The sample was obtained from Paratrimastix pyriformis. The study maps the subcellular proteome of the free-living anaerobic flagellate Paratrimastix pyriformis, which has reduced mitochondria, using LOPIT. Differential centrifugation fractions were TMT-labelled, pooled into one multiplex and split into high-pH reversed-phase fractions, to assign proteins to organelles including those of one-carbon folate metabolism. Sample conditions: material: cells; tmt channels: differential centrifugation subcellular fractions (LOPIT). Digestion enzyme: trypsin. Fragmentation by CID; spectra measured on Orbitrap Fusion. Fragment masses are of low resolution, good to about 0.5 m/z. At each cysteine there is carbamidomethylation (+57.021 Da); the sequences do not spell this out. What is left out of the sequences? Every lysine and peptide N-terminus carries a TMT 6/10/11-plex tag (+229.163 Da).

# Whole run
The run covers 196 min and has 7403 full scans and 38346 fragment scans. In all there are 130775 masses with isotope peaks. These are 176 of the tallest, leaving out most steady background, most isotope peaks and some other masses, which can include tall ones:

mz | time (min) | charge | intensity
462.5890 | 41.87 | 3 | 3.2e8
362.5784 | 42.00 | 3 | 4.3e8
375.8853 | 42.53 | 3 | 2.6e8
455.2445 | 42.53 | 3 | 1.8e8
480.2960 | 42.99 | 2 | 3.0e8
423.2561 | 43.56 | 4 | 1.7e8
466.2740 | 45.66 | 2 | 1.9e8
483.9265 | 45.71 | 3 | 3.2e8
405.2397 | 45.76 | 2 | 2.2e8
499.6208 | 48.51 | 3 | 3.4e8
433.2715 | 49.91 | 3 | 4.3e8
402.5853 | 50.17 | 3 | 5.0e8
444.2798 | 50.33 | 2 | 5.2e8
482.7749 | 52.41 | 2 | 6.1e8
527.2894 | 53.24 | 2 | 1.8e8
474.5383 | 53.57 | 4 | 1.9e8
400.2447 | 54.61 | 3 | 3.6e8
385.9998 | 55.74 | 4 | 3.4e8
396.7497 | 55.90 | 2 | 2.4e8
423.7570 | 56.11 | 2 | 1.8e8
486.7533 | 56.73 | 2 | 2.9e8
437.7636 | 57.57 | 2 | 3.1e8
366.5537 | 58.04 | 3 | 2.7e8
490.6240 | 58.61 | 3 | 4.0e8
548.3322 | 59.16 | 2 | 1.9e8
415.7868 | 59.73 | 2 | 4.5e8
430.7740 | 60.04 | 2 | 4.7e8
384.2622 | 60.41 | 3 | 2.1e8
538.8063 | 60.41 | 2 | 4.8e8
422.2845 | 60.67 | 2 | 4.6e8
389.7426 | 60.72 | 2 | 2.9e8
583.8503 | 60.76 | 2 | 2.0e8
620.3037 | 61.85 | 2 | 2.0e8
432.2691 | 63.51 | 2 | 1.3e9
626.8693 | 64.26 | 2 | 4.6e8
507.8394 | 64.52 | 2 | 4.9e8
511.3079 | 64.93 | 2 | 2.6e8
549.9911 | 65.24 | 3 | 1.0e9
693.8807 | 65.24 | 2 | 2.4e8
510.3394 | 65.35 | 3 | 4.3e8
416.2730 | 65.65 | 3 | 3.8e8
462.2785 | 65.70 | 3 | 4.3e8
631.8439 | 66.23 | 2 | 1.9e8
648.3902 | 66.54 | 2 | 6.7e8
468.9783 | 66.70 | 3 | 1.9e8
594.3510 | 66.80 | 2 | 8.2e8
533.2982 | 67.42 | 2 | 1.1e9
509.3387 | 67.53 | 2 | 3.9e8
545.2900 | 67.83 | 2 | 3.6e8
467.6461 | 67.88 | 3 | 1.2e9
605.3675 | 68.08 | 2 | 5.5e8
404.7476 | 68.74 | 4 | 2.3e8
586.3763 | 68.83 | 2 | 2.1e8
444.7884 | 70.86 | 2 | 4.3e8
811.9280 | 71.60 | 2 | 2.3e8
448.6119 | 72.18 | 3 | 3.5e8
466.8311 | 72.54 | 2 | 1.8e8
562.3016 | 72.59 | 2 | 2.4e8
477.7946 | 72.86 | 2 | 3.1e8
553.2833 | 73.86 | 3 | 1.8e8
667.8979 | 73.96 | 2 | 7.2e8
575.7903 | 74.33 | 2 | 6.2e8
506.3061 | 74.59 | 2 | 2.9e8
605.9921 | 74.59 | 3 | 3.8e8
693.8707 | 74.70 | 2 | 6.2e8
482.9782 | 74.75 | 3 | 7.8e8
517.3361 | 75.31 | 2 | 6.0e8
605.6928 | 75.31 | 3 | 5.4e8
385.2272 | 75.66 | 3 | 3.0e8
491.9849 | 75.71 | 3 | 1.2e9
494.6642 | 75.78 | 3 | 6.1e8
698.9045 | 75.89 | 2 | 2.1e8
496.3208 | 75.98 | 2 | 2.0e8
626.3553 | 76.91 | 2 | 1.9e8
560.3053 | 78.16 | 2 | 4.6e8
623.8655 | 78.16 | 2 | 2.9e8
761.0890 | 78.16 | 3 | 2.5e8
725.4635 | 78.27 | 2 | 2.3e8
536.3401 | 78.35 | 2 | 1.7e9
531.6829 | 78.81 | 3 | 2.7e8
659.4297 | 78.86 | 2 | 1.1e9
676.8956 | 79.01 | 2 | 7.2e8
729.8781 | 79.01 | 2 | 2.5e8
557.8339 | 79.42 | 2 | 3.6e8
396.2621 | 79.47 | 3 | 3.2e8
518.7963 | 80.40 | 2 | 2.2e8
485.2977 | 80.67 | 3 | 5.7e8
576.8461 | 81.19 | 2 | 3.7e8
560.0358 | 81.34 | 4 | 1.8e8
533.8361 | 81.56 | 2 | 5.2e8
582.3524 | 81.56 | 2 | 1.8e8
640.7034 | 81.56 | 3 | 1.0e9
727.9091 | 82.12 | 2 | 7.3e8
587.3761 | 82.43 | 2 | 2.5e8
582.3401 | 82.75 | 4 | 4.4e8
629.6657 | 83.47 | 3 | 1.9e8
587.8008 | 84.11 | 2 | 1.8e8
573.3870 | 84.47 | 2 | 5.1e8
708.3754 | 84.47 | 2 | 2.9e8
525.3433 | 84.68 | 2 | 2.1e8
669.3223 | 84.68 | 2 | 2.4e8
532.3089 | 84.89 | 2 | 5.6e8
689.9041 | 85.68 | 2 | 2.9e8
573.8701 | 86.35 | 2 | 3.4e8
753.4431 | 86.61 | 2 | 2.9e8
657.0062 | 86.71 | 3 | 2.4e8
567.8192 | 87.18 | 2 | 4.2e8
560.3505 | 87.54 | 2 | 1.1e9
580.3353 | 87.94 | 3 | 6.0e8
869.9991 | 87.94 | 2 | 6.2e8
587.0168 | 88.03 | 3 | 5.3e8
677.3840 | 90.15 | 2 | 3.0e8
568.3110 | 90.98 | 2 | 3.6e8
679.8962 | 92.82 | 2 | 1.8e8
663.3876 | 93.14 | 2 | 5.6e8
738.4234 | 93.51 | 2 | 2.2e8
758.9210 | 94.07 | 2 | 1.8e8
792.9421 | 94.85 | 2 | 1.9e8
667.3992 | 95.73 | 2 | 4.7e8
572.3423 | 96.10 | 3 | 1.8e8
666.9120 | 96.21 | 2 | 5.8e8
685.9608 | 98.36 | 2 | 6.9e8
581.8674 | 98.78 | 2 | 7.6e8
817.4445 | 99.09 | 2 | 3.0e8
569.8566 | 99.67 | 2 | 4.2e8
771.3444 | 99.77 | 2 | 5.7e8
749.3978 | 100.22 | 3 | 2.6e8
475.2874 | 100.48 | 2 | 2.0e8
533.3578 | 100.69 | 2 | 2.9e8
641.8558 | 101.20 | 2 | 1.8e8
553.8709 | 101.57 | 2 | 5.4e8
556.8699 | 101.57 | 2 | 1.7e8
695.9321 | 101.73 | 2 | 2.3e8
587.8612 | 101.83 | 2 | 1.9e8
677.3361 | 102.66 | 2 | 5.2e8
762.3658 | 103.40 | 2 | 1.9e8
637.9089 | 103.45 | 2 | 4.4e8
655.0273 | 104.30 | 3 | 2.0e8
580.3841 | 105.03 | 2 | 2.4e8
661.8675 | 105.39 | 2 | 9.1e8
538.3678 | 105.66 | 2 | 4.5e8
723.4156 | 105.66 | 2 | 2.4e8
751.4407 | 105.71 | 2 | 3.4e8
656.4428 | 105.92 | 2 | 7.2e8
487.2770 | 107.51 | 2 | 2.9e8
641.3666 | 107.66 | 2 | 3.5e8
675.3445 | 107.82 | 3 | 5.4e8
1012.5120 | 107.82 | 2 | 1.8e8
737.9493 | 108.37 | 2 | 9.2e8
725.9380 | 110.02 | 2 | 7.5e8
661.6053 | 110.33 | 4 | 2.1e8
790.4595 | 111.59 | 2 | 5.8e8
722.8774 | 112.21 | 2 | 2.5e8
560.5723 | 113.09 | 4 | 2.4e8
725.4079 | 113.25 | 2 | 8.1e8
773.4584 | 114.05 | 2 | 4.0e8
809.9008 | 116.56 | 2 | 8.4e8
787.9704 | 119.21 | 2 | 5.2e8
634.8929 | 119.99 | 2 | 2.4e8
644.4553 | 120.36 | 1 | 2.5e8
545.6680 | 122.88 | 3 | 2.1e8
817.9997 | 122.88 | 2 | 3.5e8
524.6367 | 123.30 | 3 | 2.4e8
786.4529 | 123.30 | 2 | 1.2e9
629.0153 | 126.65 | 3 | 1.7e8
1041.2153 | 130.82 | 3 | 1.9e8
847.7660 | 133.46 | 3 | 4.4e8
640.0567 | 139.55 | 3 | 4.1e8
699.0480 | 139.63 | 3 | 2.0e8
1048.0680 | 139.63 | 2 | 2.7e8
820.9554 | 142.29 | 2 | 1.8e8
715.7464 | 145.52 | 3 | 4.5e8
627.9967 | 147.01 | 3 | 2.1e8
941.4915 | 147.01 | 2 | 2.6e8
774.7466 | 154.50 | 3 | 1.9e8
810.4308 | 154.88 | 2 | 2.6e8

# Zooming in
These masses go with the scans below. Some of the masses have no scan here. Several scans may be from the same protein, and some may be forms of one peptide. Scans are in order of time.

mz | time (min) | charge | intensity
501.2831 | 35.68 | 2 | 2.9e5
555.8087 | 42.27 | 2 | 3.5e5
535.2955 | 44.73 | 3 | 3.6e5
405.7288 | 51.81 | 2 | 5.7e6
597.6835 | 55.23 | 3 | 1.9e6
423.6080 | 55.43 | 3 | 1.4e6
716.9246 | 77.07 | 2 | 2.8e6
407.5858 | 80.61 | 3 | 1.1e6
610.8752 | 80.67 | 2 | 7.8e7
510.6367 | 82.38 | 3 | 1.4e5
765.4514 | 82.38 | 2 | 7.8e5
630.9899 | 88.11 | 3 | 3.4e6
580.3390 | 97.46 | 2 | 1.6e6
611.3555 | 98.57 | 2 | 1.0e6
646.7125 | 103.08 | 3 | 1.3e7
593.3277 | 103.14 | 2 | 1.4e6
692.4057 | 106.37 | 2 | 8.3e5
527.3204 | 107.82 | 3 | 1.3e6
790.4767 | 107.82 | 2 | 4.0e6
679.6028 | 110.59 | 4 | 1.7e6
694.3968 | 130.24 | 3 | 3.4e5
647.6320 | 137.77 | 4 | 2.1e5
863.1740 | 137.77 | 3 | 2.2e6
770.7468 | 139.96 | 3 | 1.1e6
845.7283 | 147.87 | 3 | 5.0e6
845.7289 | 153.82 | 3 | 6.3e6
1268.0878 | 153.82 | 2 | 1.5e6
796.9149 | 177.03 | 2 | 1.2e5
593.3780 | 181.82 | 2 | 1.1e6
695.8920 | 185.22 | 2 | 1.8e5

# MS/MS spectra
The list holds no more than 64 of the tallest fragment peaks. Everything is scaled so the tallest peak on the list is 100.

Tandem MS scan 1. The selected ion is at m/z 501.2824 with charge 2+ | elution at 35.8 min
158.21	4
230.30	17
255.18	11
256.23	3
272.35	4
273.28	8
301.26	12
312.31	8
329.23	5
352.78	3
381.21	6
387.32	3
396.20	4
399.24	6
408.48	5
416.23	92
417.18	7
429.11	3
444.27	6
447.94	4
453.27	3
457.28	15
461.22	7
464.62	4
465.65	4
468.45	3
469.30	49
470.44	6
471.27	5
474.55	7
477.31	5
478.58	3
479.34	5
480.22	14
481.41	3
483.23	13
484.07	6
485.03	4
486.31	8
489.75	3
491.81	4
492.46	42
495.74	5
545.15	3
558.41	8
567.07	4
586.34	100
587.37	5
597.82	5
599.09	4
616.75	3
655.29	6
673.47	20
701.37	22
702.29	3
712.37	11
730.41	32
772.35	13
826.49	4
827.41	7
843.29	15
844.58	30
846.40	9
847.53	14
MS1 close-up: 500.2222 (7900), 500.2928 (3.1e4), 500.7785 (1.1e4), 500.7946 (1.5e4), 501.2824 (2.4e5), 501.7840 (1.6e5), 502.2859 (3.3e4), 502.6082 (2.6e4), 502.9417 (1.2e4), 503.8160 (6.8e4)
Peak identities: y3+ +GPR at 329.23 | y4+ +S at 416.23 | y7+ +GVE at 701.37 | b1+ +A at 301.26 | b3+ +GV at 457.28 | b4+ +E at 586.34 | b5+ +S at 673.47 | b6+ +G at 730.41 | b7+ +P at 827.41 | y2-NH3+ at 255.18 | y4-NH3+ at 399.24 | b5-H2O+ at 655.29 | b6-H2O+ at 712.37 | p-H2O++ at 492.46 | y4+ isotope at 417.18 | b4+ isotope at 587.37 | y7+ isotope at 702.29
Ranking:
1. AGVESGPR (99%)

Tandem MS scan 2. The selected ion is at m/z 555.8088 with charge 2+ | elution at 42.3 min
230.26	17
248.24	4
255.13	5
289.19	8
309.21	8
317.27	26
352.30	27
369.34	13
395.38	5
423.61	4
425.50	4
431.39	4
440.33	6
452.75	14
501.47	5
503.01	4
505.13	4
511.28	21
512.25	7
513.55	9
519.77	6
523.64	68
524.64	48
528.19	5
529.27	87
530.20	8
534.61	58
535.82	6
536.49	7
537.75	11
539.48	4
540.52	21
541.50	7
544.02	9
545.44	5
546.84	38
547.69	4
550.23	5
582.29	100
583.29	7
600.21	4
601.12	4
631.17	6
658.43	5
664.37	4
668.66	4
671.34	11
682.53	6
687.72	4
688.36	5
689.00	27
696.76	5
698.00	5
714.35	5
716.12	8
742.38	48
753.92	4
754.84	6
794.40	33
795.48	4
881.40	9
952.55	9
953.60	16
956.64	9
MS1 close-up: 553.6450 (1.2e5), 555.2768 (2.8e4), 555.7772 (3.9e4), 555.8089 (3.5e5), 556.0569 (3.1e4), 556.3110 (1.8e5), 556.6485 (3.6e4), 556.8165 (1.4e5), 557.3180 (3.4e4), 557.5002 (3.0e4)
Peak identities: y3+ +PPR at 369.34 | y4+ +A at 440.33 | y6+ +AA at 582.29 | y8+ +PD at 794.40 | b1+ +S at 317.27 | b3+ +PD at 529.27 | b4+ +A at 600.21 | b5+ +A at 671.34 | b6+ +A at 742.38 | y2-NH3+ at 255.13 | a1+ at 289.19 | a6+ at 714.35 | y5+ or b3-H2O+ at 511.28 | p-H2O++ at 546.84 | b3+ isotope at 530.20 | y6+ isotope at 583.29 | y8+ isotope at 795.48
Ranking:
1. SPDAAAPPR (99%)

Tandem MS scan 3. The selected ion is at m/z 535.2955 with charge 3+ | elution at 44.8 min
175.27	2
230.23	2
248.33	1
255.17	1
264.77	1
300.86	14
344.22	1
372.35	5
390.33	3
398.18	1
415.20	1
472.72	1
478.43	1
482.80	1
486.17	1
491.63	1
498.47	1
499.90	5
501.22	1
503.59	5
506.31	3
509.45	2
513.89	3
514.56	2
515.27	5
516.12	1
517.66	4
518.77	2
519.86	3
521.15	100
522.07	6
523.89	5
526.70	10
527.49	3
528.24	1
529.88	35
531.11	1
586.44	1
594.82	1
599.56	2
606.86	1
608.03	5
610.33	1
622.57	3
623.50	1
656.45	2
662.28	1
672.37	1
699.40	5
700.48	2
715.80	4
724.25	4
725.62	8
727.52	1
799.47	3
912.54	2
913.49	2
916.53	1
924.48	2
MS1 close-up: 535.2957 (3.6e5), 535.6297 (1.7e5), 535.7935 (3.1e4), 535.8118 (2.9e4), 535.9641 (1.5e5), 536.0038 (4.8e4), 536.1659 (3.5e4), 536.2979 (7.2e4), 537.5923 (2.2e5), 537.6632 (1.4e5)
Peak identities: nothing assigned
Ranking: no peptide assigned

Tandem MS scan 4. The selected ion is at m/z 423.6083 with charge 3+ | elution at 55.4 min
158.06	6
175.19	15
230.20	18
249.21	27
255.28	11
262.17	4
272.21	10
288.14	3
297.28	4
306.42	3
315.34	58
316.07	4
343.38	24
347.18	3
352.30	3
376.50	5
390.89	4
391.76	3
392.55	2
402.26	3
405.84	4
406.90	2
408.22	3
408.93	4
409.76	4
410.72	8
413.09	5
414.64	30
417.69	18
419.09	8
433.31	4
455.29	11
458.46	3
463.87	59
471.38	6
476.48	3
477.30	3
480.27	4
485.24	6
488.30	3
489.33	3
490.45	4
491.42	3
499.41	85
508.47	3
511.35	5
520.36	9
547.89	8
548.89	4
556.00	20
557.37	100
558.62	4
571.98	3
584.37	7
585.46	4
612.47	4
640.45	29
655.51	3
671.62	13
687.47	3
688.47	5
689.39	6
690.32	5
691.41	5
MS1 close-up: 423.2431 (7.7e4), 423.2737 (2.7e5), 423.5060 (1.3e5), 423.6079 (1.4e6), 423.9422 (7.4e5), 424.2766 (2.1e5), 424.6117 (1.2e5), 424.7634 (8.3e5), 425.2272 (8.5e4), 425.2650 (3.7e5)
Peak identities: y1+ +R at 175.19 | y2+ +P at 272.21 | y6++ at 463.87 | b1+ +L at 343.38 | b3+ +PA at 511.35 | b4+ +E at 640.45 | b5++ +K at 499.41 | b6++ +P at 547.89 | y2-NH3+ at 255.28 | a1+ at 315.34 | p-H2O+++ at 417.69
Ranking:
1. LPAEKPR (70%)
2. none of these (30%)

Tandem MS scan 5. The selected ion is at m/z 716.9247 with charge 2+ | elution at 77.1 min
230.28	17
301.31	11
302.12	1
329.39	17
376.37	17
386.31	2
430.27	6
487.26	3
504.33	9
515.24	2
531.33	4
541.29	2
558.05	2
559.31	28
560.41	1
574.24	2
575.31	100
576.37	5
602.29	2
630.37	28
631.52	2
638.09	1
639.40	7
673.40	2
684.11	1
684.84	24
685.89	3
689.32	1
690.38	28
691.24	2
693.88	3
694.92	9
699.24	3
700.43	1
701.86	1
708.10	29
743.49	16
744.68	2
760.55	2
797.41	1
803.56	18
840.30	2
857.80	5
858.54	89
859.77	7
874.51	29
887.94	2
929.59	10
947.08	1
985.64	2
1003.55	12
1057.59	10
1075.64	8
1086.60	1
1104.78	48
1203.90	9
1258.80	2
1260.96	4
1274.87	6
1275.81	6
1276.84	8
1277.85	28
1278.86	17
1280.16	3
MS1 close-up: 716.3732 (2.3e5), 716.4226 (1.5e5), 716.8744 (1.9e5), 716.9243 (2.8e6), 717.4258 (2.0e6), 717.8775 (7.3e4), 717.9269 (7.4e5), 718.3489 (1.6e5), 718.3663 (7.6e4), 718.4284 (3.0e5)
Peak identities: y1+ +K at 376.37 | y4+ +NTV at 690.38 | y5+ +L at 803.56 | y8+ +EGD at 1104.78 | b1+ +V at 329.39 | b4+ +EGD at 630.37 | b5+ +L at 743.49 | b8+ +NTV at 1057.59 | y8-H2O+ at 1086.60 | a1+ at 301.31 | a2+ at 430.27 | a3+ at 487.26 | a4+ at 602.29 | p-H2O++ at 708.10 | b4+ isotope at 631.52 | y4+ isotope at 691.24 | b5+ isotope at 744.68
Ranking:
1. VEGDLNTVK (95%)

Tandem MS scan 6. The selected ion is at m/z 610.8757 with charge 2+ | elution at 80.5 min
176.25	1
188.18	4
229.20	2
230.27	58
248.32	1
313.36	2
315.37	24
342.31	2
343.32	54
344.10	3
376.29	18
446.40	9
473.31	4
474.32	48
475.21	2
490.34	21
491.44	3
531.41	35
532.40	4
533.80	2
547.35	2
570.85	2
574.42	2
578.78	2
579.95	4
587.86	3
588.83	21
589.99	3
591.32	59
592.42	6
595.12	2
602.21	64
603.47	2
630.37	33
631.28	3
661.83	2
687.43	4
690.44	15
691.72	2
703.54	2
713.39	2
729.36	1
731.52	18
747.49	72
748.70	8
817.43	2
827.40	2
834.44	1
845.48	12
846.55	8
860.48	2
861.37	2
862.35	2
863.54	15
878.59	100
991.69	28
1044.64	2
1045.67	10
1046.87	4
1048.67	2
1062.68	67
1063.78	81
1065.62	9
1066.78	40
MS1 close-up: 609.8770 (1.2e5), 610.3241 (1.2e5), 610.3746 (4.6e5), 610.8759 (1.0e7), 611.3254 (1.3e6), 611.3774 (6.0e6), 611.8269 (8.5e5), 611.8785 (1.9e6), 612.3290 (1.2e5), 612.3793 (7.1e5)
Peak identities: y1+ +K at 376.29 | y2+ +N at 490.34 | y3+ +T at 591.32 | y4+ +V at 690.44 | y5+ +G at 747.49 | y6+ +M at 878.59 | b1+ +L at 343.32 | b2+ +M at 474.32 | b3+ +G at 531.41 | b4+ +V at 630.37 | b5+ +T at 731.52 | b6+ +N at 845.48 | y2-NH3+ at 473.31 | a1+ at 315.37 | a2+ at 446.40 | p-H2O++ at 602.21 | b2+ isotope at 475.21 | y2+ isotope at 491.44 | b3+ isotope at 532.40 | y3+ isotope at 592.42 | b4+ isotope at 631.28 | b6+ isotope at 846.55
Ranking:
1. LMGVTNK (99%)

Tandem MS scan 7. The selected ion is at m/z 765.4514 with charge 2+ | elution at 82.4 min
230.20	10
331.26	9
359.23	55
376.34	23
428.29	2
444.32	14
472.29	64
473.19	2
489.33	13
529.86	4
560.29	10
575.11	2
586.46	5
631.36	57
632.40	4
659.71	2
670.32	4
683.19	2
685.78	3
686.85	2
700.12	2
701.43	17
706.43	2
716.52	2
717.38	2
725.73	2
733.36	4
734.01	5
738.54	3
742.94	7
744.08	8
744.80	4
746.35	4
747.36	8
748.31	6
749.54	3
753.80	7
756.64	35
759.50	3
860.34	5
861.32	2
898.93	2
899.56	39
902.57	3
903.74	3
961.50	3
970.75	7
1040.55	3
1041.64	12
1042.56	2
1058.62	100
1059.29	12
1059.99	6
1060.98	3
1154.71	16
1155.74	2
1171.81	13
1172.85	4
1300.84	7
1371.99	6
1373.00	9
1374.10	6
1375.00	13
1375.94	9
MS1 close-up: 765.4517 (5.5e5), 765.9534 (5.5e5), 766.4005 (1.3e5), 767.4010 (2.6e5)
Peak identities: y1+ +K at 376.34 | y2+ +I at 489.33 | y3+ +A at 560.29 | y4+ +A at 631.36 | y7+ +TND at 961.50 | y8+ +P at 1058.62 | y8++ at 529.86 | y9+ +I at 1171.81 | y9++ at 586.46 | b1+ +E at 359.23 | b2+ +I at 472.29 | b4+ +PT at 670.32 | b6+ +ND at 899.56 | b8+ +AA at 1041.64 | b9+ +I at 1154.71 | y8-H2O+ at 1040.55 | a1+ at 331.26 | a2+ at 444.32 | p-H2O++ at 756.64 | b2+ isotope at 473.19 | y4+ isotope at 632.40 | b8+ isotope at 1042.56 | b9+ isotope at 1155.74 | y9+ isotope at 1172.85
Ranking:
1. EIPTNDAAIK (99%)

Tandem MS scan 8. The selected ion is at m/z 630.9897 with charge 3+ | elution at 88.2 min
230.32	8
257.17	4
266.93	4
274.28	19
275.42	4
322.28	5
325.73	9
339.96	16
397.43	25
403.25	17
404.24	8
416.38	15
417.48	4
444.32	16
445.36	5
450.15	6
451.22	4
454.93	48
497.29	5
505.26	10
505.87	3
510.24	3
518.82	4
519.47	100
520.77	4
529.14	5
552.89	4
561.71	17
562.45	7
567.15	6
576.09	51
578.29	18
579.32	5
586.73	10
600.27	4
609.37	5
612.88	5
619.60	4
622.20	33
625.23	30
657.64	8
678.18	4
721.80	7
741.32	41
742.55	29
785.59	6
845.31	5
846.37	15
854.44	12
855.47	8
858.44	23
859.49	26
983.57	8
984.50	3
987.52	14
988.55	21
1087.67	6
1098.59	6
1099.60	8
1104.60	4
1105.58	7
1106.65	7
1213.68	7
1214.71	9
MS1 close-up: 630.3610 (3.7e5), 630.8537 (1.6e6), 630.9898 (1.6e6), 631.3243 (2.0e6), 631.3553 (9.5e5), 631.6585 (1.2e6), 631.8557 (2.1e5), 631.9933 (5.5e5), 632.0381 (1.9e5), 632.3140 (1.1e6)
Peak identities: y2+ +FR at 322.28 | y3+ +Q at 450.15 | y4+ +Q at 578.29 | y5+ +Y at 741.32 | y6+ +I at 854.44 | y7+ +E at 983.57 | y8+ +D at 1098.59 | y9+ +D at 1213.68 | b2+ +LT at 444.32 | b4++ +PH at 339.96 | b5++ +D at 397.43 | b6++ +D at 454.93 | b7++ +E at 519.47 | b8++ +I at 576.09 | b11++ +YQQ at 785.59 | a2+ at 416.38 | p-H2O+++ at 625.23 | b2+ isotope at 445.36 | y4+ isotope at 579.32 | y6+ isotope at 855.47 | y7+ isotope at 984.50
Ranking:
1. LTPHDDEIYQQFR (99%)

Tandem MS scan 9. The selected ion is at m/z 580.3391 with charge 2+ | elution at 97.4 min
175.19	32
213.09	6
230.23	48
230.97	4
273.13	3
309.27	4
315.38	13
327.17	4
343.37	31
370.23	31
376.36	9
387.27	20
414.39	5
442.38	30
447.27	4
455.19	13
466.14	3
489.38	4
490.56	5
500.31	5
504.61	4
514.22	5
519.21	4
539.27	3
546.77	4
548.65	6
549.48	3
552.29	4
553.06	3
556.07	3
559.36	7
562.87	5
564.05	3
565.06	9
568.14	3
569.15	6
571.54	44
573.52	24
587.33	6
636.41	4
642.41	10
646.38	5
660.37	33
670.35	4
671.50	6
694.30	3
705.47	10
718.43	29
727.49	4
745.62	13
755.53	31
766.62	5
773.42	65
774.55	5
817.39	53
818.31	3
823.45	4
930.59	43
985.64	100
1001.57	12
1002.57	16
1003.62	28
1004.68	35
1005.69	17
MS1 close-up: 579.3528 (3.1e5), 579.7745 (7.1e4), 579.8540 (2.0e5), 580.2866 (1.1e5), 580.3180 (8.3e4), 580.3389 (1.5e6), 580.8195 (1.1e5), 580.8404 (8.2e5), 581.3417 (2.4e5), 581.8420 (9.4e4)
Peak identities: y1+ +R at 175.19 | y3+ +PD at 387.27 | y4+ +I at 500.31 | y5+ +S at 587.33 | y6+ +M at 718.43 | y7+ +V at 817.39 | b1+ +L at 343.37 | b2+ +V at 442.38 | b3+ +M at 573.52 | b4+ +S at 660.37 | b5+ +I at 773.42 | b7+ +PD at 985.64 | y2-NH3+ at 273.13 | y3-NH3+ at 370.23 | b4-H2O+ at 642.41 | b5-H2O+ at 755.53 | a1+ at 315.38 | a2+ at 414.39 | a5+ at 745.62 | p-H2O++ at 571.54 | b5+ isotope at 774.55 | y7+ isotope at 818.31
Ranking:
1. LVMSIPDR (95%)

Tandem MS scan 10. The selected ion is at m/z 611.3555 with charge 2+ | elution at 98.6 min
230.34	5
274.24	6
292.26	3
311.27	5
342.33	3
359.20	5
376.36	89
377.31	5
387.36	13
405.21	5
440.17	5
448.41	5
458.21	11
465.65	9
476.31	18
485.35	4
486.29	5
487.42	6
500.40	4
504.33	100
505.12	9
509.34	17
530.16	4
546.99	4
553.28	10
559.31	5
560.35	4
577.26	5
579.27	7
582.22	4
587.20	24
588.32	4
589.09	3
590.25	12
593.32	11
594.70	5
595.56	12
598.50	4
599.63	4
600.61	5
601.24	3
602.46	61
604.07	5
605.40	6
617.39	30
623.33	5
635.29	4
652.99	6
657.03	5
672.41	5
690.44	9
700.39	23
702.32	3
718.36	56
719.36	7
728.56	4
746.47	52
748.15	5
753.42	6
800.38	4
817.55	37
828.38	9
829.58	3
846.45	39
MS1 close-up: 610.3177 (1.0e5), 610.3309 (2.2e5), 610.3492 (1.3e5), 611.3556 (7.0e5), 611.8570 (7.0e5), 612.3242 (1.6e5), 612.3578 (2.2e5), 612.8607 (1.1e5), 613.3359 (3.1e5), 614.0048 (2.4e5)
Peak identities: nothing assigned
Ranking: unassigned

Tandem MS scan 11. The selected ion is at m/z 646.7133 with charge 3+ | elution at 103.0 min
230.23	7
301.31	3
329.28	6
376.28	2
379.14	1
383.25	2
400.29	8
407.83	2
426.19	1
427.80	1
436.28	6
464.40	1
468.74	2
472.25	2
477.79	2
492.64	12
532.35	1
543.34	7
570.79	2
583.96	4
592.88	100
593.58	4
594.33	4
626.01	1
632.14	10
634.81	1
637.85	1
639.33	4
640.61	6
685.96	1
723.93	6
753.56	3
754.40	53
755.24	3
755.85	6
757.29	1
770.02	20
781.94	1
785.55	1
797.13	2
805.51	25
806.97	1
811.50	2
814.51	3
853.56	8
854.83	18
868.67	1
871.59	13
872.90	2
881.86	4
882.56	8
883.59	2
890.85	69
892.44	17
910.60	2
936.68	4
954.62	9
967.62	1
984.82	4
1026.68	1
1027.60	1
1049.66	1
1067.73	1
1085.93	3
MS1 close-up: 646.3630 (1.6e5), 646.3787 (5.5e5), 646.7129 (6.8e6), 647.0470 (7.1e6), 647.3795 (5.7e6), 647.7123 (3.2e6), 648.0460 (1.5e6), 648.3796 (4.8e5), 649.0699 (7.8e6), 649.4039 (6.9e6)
Peak identities: y4+ at 400.29 | y6+ +GK at 814.51 | y7+ +G at 871.59 | y7++ at 436.28 | y8+ +I at 984.82 | y8++ at 492.64 | y9++ +T at 543.34 | y10++ +V at 592.88 | y12++ +FD at 723.93 | y13++ +Y at 805.51 | b1+ +V at 329.28 | b3+ +YF at 639.33 | b4+ +D at 754.40 | b5+ +V at 853.56 | b6+ +T at 954.62 | b10++ at 770.02 | b13++ +PAG at 882.56 | y4-NH3+ at 383.25 | y10-H2O++ at 583.96 | a1+ at 301.31 | b4+ isotope at 755.24
Ranking:
1. VYFDVTIGGKPAGR (99%)

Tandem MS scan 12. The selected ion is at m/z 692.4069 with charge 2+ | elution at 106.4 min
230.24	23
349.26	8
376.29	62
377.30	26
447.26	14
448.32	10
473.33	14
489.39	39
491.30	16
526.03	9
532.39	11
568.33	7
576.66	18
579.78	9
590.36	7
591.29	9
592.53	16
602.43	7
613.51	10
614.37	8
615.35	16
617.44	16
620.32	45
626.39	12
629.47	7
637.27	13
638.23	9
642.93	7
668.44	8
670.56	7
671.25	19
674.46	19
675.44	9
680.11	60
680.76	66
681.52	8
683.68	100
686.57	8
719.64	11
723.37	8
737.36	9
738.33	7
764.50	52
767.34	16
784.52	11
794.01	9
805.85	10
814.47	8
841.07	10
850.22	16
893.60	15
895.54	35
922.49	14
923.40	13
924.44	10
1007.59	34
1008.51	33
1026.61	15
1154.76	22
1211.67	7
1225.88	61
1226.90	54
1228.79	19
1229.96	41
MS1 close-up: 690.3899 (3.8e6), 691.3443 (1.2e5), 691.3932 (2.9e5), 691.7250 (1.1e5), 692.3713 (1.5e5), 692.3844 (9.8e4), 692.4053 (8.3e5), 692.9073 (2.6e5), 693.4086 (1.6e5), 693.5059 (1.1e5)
Peak identities: y1+ +K at 376.29 | y2+ +L at 489.39 | y3+ +Q at 617.44 | y4+ +F at 764.50 | y5+ +E at 893.60 | y5++ at 447.26 | y6+ +N at 1007.59 | b1+ +F at 377.30 | b2+ +N at 491.30 | b3+ +E at 620.32 | b4+ +F at 767.34 | b5+ +Q at 895.54 | b2-H2O+ at 473.33 | b3-H2O+ at 602.43 | a1+ at 349.26 | p-H2O++ at 683.68
Ranking:
1. FNEFQLK (99%)

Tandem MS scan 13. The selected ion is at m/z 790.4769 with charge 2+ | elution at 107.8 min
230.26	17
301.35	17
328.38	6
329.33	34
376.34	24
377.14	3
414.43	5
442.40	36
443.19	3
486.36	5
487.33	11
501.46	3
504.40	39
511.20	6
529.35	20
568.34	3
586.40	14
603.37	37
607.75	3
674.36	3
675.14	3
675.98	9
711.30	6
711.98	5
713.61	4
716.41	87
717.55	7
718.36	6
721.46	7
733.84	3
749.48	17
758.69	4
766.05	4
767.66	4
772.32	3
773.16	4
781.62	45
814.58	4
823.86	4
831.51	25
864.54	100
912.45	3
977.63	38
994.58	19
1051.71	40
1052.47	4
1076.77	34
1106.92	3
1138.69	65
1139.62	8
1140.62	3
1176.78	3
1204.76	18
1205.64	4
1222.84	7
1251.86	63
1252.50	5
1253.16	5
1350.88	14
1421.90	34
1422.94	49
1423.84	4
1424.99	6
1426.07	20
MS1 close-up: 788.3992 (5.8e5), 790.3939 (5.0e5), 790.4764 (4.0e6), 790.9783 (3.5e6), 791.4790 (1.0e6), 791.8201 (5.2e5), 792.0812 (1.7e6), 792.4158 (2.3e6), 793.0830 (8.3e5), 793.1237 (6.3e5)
Peak identities: y1+ +K at 376.34 | y2+ +Q at 504.40 | y3+ +V at 603.37 | y4+ +I at 716.41 | y5+ +D at 831.51 | y6+ +Y at 994.58 | y7+ +G at 1051.71 | y8+ +S at 1138.69 | y9+ +L at 1251.86 | b1+ +V at 329.33 | b2+ +L at 442.40 | b3+ +S at 529.35 | b4+ +G at 586.40 | b5+ +Y at 749.48 | b6+ +D at 864.54 | b7+ +I at 977.63 | b8+ +V at 1076.77 | b9+ +Q at 1204.76 | y2-H2O+ at 486.36 | y2-NH3+ at 487.33 | y5-NH3+ at 814.58 | b4-H2O+ at 568.34 | a1+ at 301.35 | a2+ at 414.43 | a3+ at 501.46 | a5+ at 721.46 | a9+ at 1176.78 | p-H2O++ at 781.62 | y4+ isotope at 717.55 | y8+ isotope at 1139.62 | b9+ isotope at 1205.64
Ranking:
1. VLSGYDIVQK (99%)

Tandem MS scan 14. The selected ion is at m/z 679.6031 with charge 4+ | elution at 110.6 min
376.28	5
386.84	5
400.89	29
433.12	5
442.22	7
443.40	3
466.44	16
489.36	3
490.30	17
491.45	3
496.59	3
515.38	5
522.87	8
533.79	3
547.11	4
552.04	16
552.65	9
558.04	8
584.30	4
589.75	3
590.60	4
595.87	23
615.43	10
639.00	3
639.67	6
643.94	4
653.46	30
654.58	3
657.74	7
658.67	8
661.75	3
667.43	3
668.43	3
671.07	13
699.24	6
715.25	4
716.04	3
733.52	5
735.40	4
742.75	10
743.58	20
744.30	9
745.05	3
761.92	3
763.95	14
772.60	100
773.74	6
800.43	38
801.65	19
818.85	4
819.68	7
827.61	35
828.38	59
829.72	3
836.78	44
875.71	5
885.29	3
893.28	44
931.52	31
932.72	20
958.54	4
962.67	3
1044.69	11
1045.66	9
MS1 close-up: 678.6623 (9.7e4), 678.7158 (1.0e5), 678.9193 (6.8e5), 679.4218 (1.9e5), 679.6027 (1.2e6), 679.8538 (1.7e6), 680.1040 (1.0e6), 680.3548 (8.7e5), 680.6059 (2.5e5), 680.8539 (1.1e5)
Peak identities: y1+ +K at 376.28 | y3+ +GG at 490.30 | y8++ at 533.79 | y9++ +T at 584.30 | y12++ +GDF at 744.30 | y13++ +G at 772.60 | y14++ +Q at 836.78 | y14+++ at 558.04 | y15++ +I at 893.28 | y15+++ at 595.87 | y16++ +M at 958.54 | b4+ at 653.46 | b5+ +F at 800.43 | b5++ at 400.89 | b6+ +M at 931.52 | b6++ at 466.44 | b7+ +I at 1044.69 | b9++ +QG at 615.43 | b10++ +G at 643.94 | b15++ at 962.67 | b18+++ +NGM at 742.75 | y14-H2O++ at 827.61 | y3+ isotope at 491.45 | b4+ isotope at 654.58 | b6+ isotope at 932.72 | b7+ isotope at 1045.66
Ranking:
1. VIPNFMIQGGDFTHHNGMGGK (99%)

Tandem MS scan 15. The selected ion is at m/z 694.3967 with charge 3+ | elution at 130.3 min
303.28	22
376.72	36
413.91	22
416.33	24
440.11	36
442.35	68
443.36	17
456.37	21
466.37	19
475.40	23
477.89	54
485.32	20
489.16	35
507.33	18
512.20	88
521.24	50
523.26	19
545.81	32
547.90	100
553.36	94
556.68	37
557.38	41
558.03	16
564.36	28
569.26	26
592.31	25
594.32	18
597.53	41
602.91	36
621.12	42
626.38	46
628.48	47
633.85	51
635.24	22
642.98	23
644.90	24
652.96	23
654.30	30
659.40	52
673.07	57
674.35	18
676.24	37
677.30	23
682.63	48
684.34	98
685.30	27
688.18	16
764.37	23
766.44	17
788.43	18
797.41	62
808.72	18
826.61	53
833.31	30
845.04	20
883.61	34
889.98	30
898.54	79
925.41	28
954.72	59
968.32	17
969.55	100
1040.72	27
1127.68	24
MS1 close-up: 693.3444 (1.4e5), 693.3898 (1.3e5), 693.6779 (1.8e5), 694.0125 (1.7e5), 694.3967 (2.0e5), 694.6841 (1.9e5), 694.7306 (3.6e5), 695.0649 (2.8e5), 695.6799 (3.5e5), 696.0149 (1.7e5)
Peak identities: y3+ +AGR at 303.28 | y4+ +L at 416.33 | y5+ +H at 553.36 | y6+ +M at 684.34 | y7+ +L at 797.41 | y8+ +T at 898.54 | y9+ +A at 969.55 | y9++ at 485.32 | y10+ +A at 1040.72 | y11+ +S at 1127.68 | y11++ at 564.36 | y11+++ at 376.72 | y13++ +GA at 628.48 | b2+ +II at 456.37 | b3+ +L at 569.26 | b4+ +G at 626.38 | b6+ +AE at 826.61 | b7+ +G at 883.61 | b10++ +ASA at 556.68 | b11++ +A at 592.31 | b12++ +T at 642.98 | b15++ +LMH at 833.31 | b16++ +L at 889.98 | b17++ +A at 925.41 | y10++ or b9++ at 521.24 | y6+ isotope at 685.30
Ranking:
1. IILGAEGASAATLMHLAGR (99%)

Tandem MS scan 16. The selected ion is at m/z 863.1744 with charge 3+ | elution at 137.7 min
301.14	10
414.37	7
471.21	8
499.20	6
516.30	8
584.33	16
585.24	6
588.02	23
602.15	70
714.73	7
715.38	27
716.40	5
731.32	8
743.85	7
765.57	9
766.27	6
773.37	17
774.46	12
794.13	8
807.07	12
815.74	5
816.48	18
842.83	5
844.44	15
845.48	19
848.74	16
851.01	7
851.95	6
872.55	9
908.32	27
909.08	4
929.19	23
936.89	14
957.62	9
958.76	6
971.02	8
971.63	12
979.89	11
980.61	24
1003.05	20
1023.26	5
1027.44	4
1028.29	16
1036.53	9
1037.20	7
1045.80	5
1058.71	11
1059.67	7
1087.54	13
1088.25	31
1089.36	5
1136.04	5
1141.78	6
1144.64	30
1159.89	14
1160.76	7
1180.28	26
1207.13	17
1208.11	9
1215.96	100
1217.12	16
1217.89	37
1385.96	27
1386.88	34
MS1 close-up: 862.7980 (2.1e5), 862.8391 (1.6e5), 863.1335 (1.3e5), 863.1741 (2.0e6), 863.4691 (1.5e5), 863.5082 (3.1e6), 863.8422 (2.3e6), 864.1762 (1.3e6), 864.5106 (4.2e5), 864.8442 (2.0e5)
Peak identities: y4+ at 516.30 | y7+ +GSL at 773.37 | y8+ +A at 844.44 | y9+ +L at 957.62 | y10+ +T at 1058.71 | y15++ at 929.19 | y16++ +F at 1003.05 | y18++ +GL at 1087.54 | y19++ +I at 1144.64 | b1+ +A at 301.14 | b2+ +I at 414.37 | b3+ +G at 471.21 | b4+ +L at 584.33 | b5+ +F at 731.32 | b6+ +N at 845.48 | b7++ +K at 602.15 | b9++ +PE at 715.38 | b10++ +T at 765.57 | b11++ +T at 816.48 | b13++ +LA at 908.32 | b14++ +G at 936.89 | b15++ +S at 979.89 | b16++ +L at 1036.53 | b18++ +PL at 1141.78 | b19++ +M at 1207.13 | y4-NH3+ at 499.20 | b11-H2O++ at 807.07 | b15-H2O++ at 971.02 | b4+ isotope at 585.24 | y9+ isotope at 958.76 | y10+ isotope at 1059.67
Ranking:
1. AIGLFNKPETTLAGSLPLMR (99%)

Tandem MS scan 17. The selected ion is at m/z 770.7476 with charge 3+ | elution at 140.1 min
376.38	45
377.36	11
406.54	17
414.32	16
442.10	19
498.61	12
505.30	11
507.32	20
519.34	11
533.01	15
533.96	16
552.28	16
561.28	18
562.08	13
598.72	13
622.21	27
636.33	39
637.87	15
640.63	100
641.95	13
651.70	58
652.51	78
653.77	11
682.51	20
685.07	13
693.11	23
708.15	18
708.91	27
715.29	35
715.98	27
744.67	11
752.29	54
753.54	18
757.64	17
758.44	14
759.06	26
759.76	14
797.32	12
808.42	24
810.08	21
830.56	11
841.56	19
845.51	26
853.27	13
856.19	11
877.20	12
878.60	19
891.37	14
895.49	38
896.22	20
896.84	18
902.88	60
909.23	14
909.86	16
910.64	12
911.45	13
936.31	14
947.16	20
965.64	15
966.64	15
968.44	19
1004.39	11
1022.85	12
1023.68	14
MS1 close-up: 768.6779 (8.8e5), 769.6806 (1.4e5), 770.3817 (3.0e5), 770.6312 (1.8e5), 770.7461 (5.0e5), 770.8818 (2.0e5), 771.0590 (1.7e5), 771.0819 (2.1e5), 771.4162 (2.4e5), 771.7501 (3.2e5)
Peak identities: y1+ +K at 376.38 | y2+ +M at 507.32 | y3+ +D at 622.21 | y5+ +DA at 808.42 | y6+ +S at 895.49 | y10++ at 653.77 | b2+ +AI at 414.32 | b3+ +F at 561.28 | b8++ at 552.28 | b10++ +QA at 651.70 | b12++ +LS at 752.29 | b15++ +DAD at 902.88 | y1+ isotope at 377.36
Ranking:
1. AIFPTMNVQALSDADMK (99%)

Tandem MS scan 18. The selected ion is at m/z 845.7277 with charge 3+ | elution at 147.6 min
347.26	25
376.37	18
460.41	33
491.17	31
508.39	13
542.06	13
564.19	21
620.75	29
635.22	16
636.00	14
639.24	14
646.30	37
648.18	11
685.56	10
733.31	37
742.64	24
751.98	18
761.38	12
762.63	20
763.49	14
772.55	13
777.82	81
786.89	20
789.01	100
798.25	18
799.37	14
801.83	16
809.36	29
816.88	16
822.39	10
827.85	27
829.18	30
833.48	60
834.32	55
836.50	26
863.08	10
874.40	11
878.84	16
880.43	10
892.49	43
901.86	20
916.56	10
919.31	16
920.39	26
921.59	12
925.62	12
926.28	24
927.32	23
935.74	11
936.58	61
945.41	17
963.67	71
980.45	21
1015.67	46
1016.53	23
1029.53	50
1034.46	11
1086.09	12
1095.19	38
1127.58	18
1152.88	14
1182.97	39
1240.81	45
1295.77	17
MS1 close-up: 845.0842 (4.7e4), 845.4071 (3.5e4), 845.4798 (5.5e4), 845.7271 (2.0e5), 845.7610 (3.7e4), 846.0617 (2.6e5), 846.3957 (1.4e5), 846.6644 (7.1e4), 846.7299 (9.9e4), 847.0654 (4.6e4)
Peak identities: y3+ +DGR at 347.26 | y4+ +L at 460.41 | y5+ +W at 646.30 | y6+ +S at 733.31 | y8+ +ET at 963.67 | y9+ +A at 1034.46 | y11+ +CT at 1295.77 | b6+ at 833.48 | b7+ +F at 980.45 | b8+ +F at 1127.58 | b9+ +I at 1240.81 | b12++ +CTA at 786.89 | b14++ +ET at 901.86 | b17++ +SWL at 1095.19 | b18++ +D at 1152.88 | b11-H2O++ at 742.64 | b15-H2O++ at 936.58 | b16-H2O++ at 1029.53 | b17-H2O++ at 1086.09 | b15++ or y8-H2O+ at 945.41
Ranking:
1. DTN[+0.9840]GSQFFICTAETSWLDGR (70%)
2. DTNGSQ[+0.9840]FFICTAETSWLDGR (20%)

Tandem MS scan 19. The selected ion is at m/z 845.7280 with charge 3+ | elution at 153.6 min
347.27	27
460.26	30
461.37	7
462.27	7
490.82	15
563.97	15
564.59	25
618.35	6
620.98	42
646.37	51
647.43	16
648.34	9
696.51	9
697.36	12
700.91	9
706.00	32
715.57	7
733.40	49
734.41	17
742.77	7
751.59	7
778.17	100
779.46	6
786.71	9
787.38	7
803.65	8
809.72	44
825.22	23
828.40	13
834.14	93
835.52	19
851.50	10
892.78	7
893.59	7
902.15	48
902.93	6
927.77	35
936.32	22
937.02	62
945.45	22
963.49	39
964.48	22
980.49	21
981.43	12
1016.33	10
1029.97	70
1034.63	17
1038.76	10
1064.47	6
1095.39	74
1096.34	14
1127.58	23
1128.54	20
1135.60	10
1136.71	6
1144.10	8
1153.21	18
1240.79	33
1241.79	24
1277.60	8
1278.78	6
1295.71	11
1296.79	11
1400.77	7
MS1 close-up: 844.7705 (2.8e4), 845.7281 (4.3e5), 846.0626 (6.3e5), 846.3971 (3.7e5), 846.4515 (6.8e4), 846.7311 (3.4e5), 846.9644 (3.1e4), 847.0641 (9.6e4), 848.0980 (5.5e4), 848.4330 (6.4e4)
Peak identities: y3+ +DGR at 347.27 | y4+ +L at 460.26 | y5+ +W at 646.37 | y6+ +S at 733.40 | y8+ +ET at 963.49 | y9+ +A at 1034.63 | y10+ +T at 1135.60 | y11+ +C at 1295.71 | b4+ at 618.35 | b7+ +SQF at 980.49 | b7++ at 490.82 | b8+ +F at 1127.58 | b9+ +I at 1240.79 | b9++ at 620.98 | b10+ +C at 1400.77 | b10++ at 700.91 | b11++ +T at 751.59 | b13++ +AE at 851.50 | b14++ +T at 902.15 | b16++ +SW at 1038.76 | b17++ +L at 1095.39 | y11-H2O+ at 1277.60 | y13++ or b12-H2O++ at 778.17 | b15++ or y8-H2O+ at 945.45 | y4+ isotope at 461.37 | y5+ isotope at 647.43 | y6+ isotope at 734.41 | y8+ isotope at 964.48 | b7+ isotope at 981.43 | b8+ isotope at 1128.54 | y10+ isotope at 1136.71 | b9+ isotope at 1241.79 | y11-H2O+ isotope at 1278.78 | y11+ isotope at 1296.79
Ranking:
1. DTN[+0.9840]GSQFFICTAETSWLDGR (90%)

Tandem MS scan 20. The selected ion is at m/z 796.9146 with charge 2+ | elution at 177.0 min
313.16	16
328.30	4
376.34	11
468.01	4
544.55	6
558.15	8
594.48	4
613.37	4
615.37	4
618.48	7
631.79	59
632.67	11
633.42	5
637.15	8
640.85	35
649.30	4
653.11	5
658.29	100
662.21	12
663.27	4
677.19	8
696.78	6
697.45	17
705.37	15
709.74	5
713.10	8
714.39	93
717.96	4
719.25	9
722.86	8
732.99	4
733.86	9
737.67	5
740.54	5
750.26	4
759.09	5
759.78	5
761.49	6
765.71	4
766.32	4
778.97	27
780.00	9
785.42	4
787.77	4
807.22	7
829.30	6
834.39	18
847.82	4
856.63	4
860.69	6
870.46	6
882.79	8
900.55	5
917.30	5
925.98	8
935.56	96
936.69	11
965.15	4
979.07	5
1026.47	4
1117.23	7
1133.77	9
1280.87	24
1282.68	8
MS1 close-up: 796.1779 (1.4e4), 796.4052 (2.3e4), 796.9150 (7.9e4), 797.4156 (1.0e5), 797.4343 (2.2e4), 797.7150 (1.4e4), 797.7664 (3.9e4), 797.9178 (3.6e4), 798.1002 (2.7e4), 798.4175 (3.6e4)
Peak identities: nothing assigned
Ranking: none found

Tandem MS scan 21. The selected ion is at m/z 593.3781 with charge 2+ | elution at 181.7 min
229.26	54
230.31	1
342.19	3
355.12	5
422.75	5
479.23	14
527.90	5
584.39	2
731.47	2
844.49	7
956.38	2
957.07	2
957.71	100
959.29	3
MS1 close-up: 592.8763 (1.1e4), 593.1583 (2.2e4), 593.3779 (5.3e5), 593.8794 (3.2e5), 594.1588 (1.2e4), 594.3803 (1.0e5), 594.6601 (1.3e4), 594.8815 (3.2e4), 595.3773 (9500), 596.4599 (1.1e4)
Peak identities: y2+ +PL at 229.26 | y3+ +L at 342.19 | b5+ at 731.47 | b6+ +L at 844.49 | b7+ +L at 957.71
Ranking:
1. IVASMLLPL (90%)

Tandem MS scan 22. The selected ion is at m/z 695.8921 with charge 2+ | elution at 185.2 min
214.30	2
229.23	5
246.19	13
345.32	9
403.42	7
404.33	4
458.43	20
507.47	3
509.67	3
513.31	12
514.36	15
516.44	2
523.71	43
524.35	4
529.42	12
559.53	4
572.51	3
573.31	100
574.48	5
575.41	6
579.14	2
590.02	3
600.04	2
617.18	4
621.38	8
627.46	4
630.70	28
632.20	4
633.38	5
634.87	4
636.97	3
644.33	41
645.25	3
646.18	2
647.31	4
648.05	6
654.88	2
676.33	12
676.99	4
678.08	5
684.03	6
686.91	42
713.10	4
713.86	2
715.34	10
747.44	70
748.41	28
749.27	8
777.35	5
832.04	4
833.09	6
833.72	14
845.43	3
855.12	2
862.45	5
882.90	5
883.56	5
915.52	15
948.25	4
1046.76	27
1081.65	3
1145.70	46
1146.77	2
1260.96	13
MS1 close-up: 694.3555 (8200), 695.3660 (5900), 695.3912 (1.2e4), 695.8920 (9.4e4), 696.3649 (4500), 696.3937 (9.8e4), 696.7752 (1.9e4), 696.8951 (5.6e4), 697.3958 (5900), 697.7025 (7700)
Peak identities: y2+ +NL at 246.19 | y3+ +V at 345.32 | y6+ +PAM at 644.33 | y7+ +A at 715.34 | y8+ +F at 862.45 | b2+ +WI at 529.42 | b3+ +F at 676.33 | b4+ +A at 747.44 | b6+ +PA at 915.52 | b7+ +M at 1046.76 | b8+ +V at 1145.70 | y2-NH3+ at 229.23 | y6-NH3+ at 627.46 | y8-NH3+ at 845.43 | p-H2O++ at 686.91 | y6+ isotope at 645.25 | b4+ isotope at 748.41 | b8+ isotope at 1146.77
Ranking:
1. WIFAPAMVNL (99%)

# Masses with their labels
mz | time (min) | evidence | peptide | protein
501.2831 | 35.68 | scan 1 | AGVESGPR | Serine/threonine-protein kinase PRP4 (A0ABQ8ULT1)
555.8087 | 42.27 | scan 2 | SPDAAAPPR | Serine/threonine-protein kinase PRP4 (A0ABQ8ULT1)
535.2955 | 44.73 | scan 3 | unknown | -
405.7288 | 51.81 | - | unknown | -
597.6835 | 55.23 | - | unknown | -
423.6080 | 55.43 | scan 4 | LPAEKPR (uncertain) | Queuine tRNA-ribosyltransferase accessory subunit 2 (A0ABQ8UHU0), if the peptide is right
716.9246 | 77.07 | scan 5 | VEGDLNTVK | Uncharacterized protein (A0ABQ8UMH2)
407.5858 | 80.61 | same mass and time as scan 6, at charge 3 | LMGVTNK | Peptidyl-prolyl cis-trans isomerase (A0ABQ8US09)
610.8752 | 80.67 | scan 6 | LMGVTNK | Peptidyl-prolyl cis-trans isomerase (A0ABQ8US09)
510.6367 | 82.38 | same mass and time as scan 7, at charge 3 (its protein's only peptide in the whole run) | EIPTNDAAIK | Uncharacterized protein (A0ABQ8UTC0) (rests on one peptide)
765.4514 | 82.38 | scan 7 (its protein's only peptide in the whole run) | EIPTNDAAIK | Uncharacterized protein (A0ABQ8UTC0) (rests on one peptide)
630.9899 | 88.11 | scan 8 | LTPHDDEIYQQFR | Polysaccharide biosynthesis domain-containing protein (A0ABQ8UM80)
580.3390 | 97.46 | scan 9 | LVMSIPDR | Polysaccharide biosynthesis domain-containing protein (A0ABQ8UM80)
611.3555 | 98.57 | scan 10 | unknown | -
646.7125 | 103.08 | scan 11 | VYFDVTIGGKPAGR | Peptidyl-prolyl cis-trans isomerase (A0ABQ8US09)
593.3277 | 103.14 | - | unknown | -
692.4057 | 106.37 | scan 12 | FNEFQLK | Uncharacterized protein (A0ABQ8UMH2)
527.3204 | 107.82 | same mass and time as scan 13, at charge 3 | VLSGYDIVQK | Peptidyl-prolyl cis-trans isomerase (A0ABQ8US09)
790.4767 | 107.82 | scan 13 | VLSGYDIVQK | Peptidyl-prolyl cis-trans isomerase (A0ABQ8US09)
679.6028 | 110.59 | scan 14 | VIPNFMIQGGDFTHHNGMGGK | Peptidyl-prolyl cis-trans isomerase (A0ABQ8US09)
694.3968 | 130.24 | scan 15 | IILGAEGASAATLMHLAGR | Uncharacterized protein (A0ABQ8U9E8)
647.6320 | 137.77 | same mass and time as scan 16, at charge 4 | AIGLFNKPETTLAGSLPLMR | Uncharacterized protein (A0ABQ8U9E8)
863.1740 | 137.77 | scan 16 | AIGLFNKPETTLAGSLPLMR | Uncharacterized protein (A0ABQ8U9E8)
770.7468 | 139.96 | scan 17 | AIFPTMNVQALSDADMK | Polysaccharide biosynthesis domain-containing protein (A0ABQ8UM80)
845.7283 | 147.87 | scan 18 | DTN[+0.9840]GSQFFICTAETSWLDGR (site uncertain) | Peptidyl-prolyl cis-trans isomerase (A0ABQ8US09)
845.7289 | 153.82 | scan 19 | DTN[+0.9840]GSQFFICTAETSWLDGR | Peptidyl-prolyl cis-trans isomerase (A0ABQ8US09)
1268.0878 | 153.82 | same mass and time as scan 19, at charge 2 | DTN[+0.9840]GSQFFICTAETSWLDGR | Peptidyl-prolyl cis-trans isomerase (A0ABQ8US09)
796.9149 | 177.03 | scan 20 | unknown | -
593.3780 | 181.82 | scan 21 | IVASMLLPL | Queuine tRNA-ribosyltransferase accessory subunit 2 (A0ABQ8UHU0)
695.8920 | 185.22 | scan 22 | WIFAPAMVNL | Uncharacterized protein (A0ABQ8U9E8)

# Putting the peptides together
- Scans 1 and 2: 2 peptides of Serine/threonine-protein kinase PRP4 (PAPYR_3873, A0ABQ8ULT1). These scans cover residues 1755-1763 and 1992-1999 of its 2068 residues.
- Scans 5 and 12: 2 peptides of Uncharacterized protein (PAPYR_5002, A0ABQ8UMH2). These scans cover residues 364-372 and 389-395 of its 827 residues.
- Scans 6, 11, 13, 14, 18 and 19: 5 peptides of Peptidyl-prolyl cis-trans isomerase (PAPYR_2271, A0ABQ8US09). These scans cover residues 44-64, 101-121, 151-170 and 177-186 of its 233 residues.
- Scans 8, 9 and 17: 3 peptides of Polysaccharide biosynthesis domain-containing protein (PAPYR_4281, A0ABQ8UM80). These scans cover residues 90-97 and 102-131 of its 202 residues.
- Scans 15, 16 and 22: 3 peptides of Uncharacterized protein (PAPYR_9025, A0ABQ8U9E8). These scans cover residues 193-211, 289-308 and 352-361 of its 604 residues.